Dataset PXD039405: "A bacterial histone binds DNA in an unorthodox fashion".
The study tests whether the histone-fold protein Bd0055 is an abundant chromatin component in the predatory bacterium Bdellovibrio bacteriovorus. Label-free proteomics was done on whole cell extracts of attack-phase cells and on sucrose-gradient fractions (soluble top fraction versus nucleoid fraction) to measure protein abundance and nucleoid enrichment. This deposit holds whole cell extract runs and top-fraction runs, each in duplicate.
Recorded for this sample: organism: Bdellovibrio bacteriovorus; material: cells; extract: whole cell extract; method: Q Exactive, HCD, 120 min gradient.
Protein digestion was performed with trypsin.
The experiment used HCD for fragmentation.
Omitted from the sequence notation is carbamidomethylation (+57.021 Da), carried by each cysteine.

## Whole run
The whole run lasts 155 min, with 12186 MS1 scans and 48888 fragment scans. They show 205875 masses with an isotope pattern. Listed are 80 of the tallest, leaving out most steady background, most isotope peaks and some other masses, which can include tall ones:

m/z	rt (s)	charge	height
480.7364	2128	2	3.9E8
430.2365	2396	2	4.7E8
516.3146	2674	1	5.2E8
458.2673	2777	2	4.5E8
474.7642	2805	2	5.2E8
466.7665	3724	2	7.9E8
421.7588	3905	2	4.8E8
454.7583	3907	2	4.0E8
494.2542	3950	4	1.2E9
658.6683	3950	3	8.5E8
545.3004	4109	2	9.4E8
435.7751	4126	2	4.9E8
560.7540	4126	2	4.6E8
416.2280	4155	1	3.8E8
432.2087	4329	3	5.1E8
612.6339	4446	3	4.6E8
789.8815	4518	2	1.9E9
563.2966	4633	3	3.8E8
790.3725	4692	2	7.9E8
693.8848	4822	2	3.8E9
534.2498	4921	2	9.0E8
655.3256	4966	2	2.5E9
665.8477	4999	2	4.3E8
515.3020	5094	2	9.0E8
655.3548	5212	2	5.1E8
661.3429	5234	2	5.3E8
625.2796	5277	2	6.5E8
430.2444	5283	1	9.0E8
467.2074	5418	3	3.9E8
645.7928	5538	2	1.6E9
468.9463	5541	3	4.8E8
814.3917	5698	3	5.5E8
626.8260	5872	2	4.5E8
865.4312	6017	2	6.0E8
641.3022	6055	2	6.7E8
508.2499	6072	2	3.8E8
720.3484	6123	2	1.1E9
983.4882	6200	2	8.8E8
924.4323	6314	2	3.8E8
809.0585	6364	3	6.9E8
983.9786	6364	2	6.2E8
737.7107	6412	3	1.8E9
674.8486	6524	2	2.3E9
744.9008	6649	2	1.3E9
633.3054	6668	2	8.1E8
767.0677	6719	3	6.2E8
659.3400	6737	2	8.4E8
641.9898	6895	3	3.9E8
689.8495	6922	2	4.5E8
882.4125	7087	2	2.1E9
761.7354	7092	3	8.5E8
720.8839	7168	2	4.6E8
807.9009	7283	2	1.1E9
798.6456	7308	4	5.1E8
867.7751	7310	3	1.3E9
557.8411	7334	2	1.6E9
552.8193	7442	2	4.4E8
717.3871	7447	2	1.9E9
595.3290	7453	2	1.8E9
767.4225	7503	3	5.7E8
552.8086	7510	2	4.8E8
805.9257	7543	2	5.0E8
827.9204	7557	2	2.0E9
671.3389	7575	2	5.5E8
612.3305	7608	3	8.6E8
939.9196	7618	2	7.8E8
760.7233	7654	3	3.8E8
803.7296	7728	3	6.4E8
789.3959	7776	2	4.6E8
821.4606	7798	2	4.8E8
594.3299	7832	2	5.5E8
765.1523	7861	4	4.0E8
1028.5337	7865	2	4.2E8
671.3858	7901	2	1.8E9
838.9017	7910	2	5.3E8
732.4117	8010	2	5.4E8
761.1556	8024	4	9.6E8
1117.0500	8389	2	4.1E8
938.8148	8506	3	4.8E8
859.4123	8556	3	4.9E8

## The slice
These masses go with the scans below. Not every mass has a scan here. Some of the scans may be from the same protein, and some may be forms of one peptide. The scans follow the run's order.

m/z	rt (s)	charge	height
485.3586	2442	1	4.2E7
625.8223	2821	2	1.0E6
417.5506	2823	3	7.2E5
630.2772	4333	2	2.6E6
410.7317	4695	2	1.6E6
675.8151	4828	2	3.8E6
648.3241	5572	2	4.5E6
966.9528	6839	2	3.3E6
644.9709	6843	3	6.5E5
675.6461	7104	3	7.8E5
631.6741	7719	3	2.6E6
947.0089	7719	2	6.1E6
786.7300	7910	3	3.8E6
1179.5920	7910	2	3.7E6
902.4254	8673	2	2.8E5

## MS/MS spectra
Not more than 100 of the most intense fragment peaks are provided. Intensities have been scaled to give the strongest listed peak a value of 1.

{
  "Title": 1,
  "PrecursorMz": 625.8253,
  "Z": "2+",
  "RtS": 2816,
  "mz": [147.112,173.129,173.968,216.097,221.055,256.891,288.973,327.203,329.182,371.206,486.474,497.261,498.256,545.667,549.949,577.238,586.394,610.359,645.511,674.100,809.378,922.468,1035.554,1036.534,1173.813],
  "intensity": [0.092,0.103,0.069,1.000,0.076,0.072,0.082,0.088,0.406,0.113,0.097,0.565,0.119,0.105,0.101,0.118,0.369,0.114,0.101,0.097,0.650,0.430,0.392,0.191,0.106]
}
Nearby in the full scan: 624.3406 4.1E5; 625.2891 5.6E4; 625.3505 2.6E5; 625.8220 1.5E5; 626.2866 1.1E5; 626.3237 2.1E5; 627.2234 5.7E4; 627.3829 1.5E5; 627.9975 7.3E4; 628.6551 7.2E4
Top candidate: SQLITSYSHSK
Assignment confidence: firm, 98%
Ion assignments: 216.097 b2 | 809.378 y7 | 922.468 y8 | 329.182 b3 | 1035.554 y9 | 371.206 y3 | 147.112 y1

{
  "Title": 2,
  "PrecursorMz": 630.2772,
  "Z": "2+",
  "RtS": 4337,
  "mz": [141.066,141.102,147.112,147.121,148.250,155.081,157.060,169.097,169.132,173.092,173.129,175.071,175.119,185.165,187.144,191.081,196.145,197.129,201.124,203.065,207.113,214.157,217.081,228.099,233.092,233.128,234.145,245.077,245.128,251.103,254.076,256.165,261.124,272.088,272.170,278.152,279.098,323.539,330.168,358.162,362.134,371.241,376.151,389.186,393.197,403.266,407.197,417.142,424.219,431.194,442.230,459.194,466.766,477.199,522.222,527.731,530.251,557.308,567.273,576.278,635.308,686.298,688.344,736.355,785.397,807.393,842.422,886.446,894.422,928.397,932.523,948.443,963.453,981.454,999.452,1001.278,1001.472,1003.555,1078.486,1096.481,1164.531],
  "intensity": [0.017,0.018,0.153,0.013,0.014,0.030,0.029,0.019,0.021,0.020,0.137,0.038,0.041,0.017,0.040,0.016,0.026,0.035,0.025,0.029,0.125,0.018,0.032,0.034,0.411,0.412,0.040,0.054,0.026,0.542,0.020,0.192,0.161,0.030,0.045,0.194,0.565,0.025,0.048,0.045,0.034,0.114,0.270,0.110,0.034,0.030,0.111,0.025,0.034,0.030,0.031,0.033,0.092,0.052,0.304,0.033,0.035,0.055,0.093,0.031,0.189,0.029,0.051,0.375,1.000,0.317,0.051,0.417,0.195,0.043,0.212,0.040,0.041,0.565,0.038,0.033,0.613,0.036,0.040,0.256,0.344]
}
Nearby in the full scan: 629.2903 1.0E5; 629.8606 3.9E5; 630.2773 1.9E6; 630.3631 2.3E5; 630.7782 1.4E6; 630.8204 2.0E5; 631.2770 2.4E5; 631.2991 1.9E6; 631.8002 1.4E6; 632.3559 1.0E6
Top candidate: YDSSATLDEMK
Assignment confidence: firm, 99%
Ion assignments: 279.098 b2 | 981.454 y9 | 251.103 a2 | 736.355 y6 | 807.393 y7 | 522.222 y4 | 1096.481 y10 | 894.422 y8 | 278.152 y2 | 635.308 y5 | 261.124 y2-NH3 | 147.112 y1 | 407.197 y3 | 389.186 y3-H2O | 245.077 internal DE | 330.168 internal TLD | 358.162 internal LDE | 963.453 y9-H2O | 175.071 internal SS | 217.081 internal DE-CO | 155.081 internal AT-H2O | 157.060 internal SS-H2O | 203.065 internal DS | 173.092 internal AT

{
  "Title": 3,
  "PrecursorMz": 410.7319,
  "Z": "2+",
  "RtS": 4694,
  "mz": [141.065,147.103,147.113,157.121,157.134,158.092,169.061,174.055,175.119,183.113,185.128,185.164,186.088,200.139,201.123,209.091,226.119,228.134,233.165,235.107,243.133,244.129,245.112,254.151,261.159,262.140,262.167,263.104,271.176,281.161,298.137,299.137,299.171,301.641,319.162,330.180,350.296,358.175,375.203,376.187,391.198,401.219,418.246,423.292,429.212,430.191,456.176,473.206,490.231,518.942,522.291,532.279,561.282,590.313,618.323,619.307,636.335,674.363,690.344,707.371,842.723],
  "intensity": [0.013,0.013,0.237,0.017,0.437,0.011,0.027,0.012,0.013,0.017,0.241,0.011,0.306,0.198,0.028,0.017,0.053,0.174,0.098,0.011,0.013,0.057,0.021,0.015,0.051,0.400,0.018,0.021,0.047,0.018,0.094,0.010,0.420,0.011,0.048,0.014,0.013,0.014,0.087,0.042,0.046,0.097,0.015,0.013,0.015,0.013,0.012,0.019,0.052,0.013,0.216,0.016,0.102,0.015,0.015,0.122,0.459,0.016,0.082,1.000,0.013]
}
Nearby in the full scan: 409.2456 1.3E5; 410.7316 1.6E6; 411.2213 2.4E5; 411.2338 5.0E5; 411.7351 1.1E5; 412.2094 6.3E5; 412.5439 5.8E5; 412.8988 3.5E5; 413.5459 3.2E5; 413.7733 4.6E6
Top candidate: IANLFDK
Assignment confidence: tentative, 50%
Alternative assignments: LANLFDK (tentative, 50%)
The sequence fits with Ile and with Leu.
Ion assignments (top candidate): 707.371 y6 | 636.335 y5 | 157.134 a2 | 299.171 b3 | 262.140 y2 | 186.088 internal AN | 185.128 b2 | 147.113 y1 | 522.291 y4 | 200.139 internal NL-CO | 228.134 internal NL | 619.307 y5-NH3 | 233.165 internal LF-CO | 375.203 internal NLF | 690.344 y6-NH3 | 244.129 y2-H2O | 490.231 internal NLFD | 261.159 internal LF | 271.176 a3 | 391.198 y3-H2O | 376.187 internal LFD | 263.104 internal FD | 245.112 y2-NH3 | 281.161 b3-H2O | 618.323 y5-H2O | 235.107 internal FD-CO | 158.092 internal AN-CO

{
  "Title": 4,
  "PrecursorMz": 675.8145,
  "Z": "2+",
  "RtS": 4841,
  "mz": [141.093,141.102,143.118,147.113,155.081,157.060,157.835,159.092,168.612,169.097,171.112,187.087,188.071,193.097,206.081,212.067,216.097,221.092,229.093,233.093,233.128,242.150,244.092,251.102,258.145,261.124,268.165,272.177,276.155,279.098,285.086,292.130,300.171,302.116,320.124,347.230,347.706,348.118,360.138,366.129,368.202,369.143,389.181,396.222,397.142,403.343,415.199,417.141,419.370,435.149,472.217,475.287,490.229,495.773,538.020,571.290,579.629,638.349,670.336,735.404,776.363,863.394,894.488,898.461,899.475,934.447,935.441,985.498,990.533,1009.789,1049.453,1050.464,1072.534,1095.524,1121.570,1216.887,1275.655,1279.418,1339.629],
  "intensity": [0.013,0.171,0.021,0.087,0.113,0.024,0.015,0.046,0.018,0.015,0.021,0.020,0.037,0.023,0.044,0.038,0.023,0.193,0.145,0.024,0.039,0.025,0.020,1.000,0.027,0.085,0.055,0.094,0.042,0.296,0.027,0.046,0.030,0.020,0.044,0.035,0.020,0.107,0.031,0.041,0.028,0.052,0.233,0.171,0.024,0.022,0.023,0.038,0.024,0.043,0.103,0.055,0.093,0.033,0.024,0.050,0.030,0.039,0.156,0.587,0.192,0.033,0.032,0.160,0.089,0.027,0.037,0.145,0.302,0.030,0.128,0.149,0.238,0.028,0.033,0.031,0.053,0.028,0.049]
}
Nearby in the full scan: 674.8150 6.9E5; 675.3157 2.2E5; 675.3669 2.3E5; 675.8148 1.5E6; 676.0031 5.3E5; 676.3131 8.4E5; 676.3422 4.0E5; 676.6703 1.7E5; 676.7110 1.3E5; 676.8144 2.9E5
Top candidate: DYSSYPYQTVK
Assignment confidence: firm, 99%
Ion assignments: 251.102 a2 | 735.404 y6 | 279.098 b2 | 1072.534 y9 | 389.181 internal PYQ | 898.461 y7 | 985.498 y8 | 348.118 b3-H2O | 490.229 internal PYQT | 147.113 y1 | 261.124 internal YP | 475.287 y4 | 292.130 internal YQ | 435.149 b4-H2O | 366.129 b3 | 233.128 internal YP-CO | 638.349 y5 | 347.230 y3 | 368.202 y6++

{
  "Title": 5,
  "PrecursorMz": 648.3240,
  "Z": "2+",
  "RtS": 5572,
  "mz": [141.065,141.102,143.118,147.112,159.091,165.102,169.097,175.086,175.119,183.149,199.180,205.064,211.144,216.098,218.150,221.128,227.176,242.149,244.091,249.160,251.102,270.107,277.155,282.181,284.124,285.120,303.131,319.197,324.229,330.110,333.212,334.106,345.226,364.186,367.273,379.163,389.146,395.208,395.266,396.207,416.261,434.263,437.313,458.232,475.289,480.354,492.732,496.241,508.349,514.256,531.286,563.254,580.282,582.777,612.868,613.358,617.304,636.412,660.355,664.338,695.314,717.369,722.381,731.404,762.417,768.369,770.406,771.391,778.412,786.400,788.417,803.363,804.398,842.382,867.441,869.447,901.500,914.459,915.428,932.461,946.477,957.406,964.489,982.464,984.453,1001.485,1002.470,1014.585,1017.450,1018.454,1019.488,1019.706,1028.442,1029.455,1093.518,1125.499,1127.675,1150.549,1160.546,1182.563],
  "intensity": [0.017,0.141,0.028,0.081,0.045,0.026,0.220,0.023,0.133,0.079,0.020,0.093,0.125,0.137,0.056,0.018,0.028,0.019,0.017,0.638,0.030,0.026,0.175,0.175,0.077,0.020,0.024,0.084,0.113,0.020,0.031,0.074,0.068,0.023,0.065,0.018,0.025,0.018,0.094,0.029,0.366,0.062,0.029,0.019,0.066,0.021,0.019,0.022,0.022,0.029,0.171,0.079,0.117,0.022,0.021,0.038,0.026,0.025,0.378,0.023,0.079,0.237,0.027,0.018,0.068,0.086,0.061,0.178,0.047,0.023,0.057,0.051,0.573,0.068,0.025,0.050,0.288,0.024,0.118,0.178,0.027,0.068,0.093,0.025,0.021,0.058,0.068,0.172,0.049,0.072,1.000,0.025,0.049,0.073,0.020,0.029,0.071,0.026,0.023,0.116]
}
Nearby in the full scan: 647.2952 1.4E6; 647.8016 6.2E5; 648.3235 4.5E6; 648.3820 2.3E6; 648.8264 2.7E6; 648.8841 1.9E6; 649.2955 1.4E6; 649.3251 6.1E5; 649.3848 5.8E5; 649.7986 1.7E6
Top candidate: LYSQSWDAGLR
Assignment confidence: firm, 99%
Ion assignments: 1019.488 y9 | 249.160 a2 | 804.398 y7 | 416.261 y4 | 717.369 y6 | 932.461 y8 | 277.155 b2 | 531.286 y5 | 216.098 internal SQ | 175.119 y1 | 915.428 y8-NH3 | 1182.563 y10 | 345.226 y3 | 1002.470 y9-NH3 | 1001.485 y9-H2O | 159.091 imm. W | 251.102 internal YS | 514.256 y5-NH3 | 389.146 internal SWD | 914.459 y8-H2O | 303.131 internal SQS | 786.400 y7-H2O | 364.186 b3 | 582.777 y10-H2O++ | 285.120 internal SQS-H2O | 242.149 internal AGL | 379.163 internal YSQ | 244.091 internal DAG
Apparently also in the isolation window: APLLLQPETSVK [z=2] - 147.112 y1 | 169.097 b2 | 282.181 b3 | 333.212 y3 | 395.266 b4 | 434.263 y4 | 508.349 b5 | 636.412 b6 | 660.355 y6 | 788.417 y7 | 901.500 y8 | 1014.585 y9

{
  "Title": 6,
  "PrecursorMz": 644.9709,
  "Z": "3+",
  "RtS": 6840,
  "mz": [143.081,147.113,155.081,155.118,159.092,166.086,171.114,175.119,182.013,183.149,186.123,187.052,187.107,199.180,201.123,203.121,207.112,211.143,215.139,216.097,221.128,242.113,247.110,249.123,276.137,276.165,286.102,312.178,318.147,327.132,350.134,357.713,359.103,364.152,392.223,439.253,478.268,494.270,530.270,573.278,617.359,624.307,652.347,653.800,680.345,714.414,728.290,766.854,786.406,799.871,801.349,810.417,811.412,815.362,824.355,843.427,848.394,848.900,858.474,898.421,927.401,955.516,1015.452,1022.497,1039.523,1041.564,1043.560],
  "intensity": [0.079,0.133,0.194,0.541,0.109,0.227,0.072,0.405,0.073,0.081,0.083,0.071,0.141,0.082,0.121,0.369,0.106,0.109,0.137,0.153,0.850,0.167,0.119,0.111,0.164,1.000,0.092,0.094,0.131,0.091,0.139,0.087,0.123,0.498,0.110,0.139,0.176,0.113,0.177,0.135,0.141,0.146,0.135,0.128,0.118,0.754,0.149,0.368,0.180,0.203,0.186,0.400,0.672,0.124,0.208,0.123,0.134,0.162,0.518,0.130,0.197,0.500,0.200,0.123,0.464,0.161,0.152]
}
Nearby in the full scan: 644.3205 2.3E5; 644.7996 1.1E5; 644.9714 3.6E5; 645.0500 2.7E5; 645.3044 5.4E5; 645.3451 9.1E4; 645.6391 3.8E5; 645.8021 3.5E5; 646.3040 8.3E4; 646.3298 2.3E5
Top candidate: TNYDAYYSPGSPLLDTR
Assignment confidence: firm, 99%
Ion assignments: 276.165 y2 | 714.414 y6 | 858.474 y8 | 955.516 y9 | 175.119 y1 | 478.268 y9++ | 242.113 internal SPG | 216.097 b2 | 728.290 b6 | 617.359 y5 | 439.253 internal PLLD | 350.134 internal YDA | 573.278 y15+++ | 392.223 y7-H2O++ | 357.713 y6++

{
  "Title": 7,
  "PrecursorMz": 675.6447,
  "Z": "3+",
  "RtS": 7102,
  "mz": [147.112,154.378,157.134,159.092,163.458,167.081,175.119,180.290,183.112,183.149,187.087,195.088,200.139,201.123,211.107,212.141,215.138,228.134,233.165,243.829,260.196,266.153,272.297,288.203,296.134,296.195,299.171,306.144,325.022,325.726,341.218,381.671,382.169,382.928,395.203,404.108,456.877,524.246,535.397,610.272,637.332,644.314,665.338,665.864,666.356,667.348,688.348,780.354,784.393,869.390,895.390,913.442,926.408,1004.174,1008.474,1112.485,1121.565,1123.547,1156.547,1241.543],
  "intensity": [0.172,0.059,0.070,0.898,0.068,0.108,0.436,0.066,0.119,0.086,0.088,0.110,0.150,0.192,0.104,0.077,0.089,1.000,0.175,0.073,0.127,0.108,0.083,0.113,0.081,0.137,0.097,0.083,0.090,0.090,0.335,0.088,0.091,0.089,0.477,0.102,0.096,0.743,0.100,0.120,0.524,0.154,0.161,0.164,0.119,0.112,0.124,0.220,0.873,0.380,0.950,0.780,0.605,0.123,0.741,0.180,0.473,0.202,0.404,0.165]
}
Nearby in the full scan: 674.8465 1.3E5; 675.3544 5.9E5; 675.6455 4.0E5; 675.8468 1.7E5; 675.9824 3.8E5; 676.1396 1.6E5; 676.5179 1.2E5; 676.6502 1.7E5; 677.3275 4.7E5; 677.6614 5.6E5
Top candidate: HGTWQTSAGWEFIEGYR
Assignment confidence: firm, 99%
Ion assignments: 159.092 imm. W | 784.393 y6 | 913.442 y7 | 524.246 y4 | 926.408 b9 | 637.332 y5 | 395.203 y3 | 175.119 y1 | 1156.547 y9 | 869.390 b8 | 1112.485 b10 | 1241.543 b11 | 610.272 b5 | 195.088 b2 | 296.134 b3

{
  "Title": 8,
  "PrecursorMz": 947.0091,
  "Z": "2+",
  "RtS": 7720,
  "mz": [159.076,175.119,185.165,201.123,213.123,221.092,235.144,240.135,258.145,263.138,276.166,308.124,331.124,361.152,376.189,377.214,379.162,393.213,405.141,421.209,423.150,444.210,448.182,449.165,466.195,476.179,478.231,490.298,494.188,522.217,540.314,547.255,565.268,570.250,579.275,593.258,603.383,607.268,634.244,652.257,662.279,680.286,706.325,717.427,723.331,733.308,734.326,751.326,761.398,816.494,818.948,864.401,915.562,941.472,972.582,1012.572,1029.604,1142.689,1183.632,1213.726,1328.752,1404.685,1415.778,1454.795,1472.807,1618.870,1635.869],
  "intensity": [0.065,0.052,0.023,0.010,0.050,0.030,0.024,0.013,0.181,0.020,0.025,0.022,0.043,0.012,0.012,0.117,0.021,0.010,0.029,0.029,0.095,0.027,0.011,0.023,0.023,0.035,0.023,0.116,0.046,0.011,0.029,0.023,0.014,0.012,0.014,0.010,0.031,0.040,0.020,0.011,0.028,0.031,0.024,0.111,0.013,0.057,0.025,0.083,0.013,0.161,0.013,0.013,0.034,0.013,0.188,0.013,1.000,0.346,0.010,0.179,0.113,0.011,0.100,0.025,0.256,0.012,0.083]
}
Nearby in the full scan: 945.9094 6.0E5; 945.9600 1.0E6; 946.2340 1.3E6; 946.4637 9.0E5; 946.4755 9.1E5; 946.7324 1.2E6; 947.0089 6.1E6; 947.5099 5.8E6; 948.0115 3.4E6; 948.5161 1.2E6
Top candidate: SAVYGSDAIGGVVNIITTR
Assignment confidence: firm, 99%
Ion assignments: 1029.604 y10 | 1142.689 y11 | 1472.807 y15 | 972.582 y9 | 258.145 b3 | 1213.726 y12 | 816.494 y7 | 377.214 y3 | 490.298 y4 | 1328.752 y13 | 717.427 y6 | 1415.778 y14 | 423.150 internal YGSD | 1635.869 y16 | 751.326 b8 | 159.076 b2 | 733.308 b8-H2O | 175.119 y1 | 331.124 internal GSDA | 915.562 y8 | 603.383 y5 | 680.286 b7 | 221.092 internal YG | 421.209 b4 | 662.279 b7-H2O | 276.166 y2 | 1454.795 y15-H2O | 235.144 internal VY-CO | 478.231 b5 | 547.255 b6-H2O | 308.124 internal YGS | 263.138 internal VY | 1012.572 y10-NH3 | 240.135 b3-H2O | 864.401 b9 | 723.331 a8 | 393.213 a4

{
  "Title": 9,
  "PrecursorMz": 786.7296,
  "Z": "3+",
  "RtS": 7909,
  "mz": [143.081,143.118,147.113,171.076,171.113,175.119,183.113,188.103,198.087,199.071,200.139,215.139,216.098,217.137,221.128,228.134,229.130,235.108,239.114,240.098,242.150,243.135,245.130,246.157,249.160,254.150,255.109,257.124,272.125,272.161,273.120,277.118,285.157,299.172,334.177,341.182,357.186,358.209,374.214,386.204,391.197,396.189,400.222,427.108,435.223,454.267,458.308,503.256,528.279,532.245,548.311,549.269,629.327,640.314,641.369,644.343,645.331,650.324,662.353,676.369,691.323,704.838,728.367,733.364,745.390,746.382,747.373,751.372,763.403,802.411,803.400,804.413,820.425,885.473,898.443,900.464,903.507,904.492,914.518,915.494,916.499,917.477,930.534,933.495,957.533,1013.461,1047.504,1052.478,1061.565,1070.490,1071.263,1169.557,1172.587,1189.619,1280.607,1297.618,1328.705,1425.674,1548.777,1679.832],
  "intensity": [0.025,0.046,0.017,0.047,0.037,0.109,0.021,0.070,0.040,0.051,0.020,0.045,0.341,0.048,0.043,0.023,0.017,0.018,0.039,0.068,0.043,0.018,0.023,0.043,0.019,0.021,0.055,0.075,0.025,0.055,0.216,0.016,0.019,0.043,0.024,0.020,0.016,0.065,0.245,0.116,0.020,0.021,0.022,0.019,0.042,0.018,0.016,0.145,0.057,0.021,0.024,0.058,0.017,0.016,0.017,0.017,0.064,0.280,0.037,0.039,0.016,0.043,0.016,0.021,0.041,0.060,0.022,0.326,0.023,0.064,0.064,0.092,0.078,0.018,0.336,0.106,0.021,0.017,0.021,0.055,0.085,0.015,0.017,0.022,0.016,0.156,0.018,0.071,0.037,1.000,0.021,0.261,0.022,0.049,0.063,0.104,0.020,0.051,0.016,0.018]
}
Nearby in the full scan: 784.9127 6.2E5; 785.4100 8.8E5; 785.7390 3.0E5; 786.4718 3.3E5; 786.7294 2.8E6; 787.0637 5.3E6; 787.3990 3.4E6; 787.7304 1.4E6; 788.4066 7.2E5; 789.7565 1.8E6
Top candidate: NTGIYLTGLQQVGDFTFEGAAR
Assignment confidence: firm, 99%
Ion assignments: 1070.490 y10 | 216.098 b2 | 898.443 y8 | 751.372 y7 | 650.324 y6 | 1169.557 y11 | 374.214 y4 | 273.120 b3 | 1013.461 y9 | 503.256 y5 | 386.204 b4 | 175.119 y1 | 1297.618 y12 | 820.425 b8 | 257.124 internal QQ | 1052.478 y10-H2O | 188.103 a2 | 358.209 a4 | 803.400 b8-NH3 | 802.411 b8-H2O | 645.331 b6-NH3 | 1280.607 y12-NH3 | 549.269 b5 | 255.109 b3-H2O | 915.494 b9-H2O | 272.161 internal TGI | 1425.674 y13 | 199.071 b2-NH3 | 1189.619 b11 | 143.118 internal GI-CO | 215.139 internal LT | 299.172 internal GLQ | 242.150 internal LQ | 246.157 y2 | 435.223 internal TGIY | 745.390 b7-H2O | 198.087 b2-H2O | 171.113 internal GI | 662.353 b6 | 1061.565 b10 | 272.125 internal VGD | 143.081 internal AA | 334.177 internal GIY | 763.403 b7 | 228.134 internal QV | 1172.587 b11-NH3 | 933.495 b9 | 400.222 internal TGLQ | 254.150 internal TGI-H2O | 733.364 y7-H2O | 532.245 b5-NH3 | 396.189 internal FTF | 200.139 internal QV-CO | 285.157 internal QVG | 229.130 y2-NH3 | 644.343 b6-H2O | 357.186 y4-NH3 | 640.314 y12-H2O++ | 277.118 internal FE

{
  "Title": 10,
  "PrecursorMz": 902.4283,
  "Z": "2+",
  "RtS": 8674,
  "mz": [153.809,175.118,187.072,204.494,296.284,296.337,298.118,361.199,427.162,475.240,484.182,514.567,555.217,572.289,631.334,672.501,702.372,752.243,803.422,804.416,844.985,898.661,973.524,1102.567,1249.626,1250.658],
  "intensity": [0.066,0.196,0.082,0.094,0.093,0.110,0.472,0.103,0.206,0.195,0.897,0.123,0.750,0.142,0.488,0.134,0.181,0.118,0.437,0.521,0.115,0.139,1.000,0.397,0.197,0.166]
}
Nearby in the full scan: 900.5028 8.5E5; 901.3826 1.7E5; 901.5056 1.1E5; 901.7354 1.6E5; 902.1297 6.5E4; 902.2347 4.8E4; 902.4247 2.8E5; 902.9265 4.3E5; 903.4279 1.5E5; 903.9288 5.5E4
Top candidate: (pyro)-QWEGAFEGLTAGVNWR
Assignment confidence: firm, 99%
Ion assignments: 973.524 y9 | 484.182 b4 | 555.217 b5 | 631.334 y5 | 298.118 b2 | 803.422 y7 | 1102.567 y10 | 427.162 b3 | 1249.626 y11 | 175.118 y1 | 475.240 y3 | 702.372 y6 | 361.199 y2 | 187.072 internal EG

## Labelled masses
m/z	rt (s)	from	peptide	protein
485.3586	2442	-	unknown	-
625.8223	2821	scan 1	SQLITSYSHSK	btuB
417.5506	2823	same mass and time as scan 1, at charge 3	SQLITSYSHSK	btuB
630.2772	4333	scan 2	YDSSATLDEMK	btuB
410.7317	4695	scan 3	IANLFDK (I or L uncertain)	btuB
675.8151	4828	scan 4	DYSSYPYQTVK	btuB
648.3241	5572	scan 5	LYSQSWDAGLR	btuB
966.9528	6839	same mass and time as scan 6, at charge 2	TNYDAYYSPGSPLLDTR	btuB
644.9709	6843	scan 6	TNYDAYYSPGSPLLDTR	btuB
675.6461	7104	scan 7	HGTWQTSAGWEFIEGYR	btuB
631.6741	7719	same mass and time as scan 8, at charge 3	SAVYGSDAIGGVVNIITTR	btuB
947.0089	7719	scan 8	SAVYGSDAIGGVVNIITTR	btuB
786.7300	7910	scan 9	NTGIYLTGLQQVGDFTFEGAAR	btuB
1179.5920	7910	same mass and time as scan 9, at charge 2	NTGIYLTGLQQVGDFTFEGAAR	btuB
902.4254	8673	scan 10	(pyro)-QWEGAFEGLTAGVNWR	btuB

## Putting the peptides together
- Scans 1, 2, 3, 4, 5, 6, 7, 8, 9 and 10: 10 peptides of Vitamin B12 transporter BtuB (btuB, P06129, Escherichia coli). These scans cover residues 135-153, 247-263, 265-275, 283-293, 304-314, 357-378, 388-404, 437-452, 550-560 and 585-591 of its 614 residues.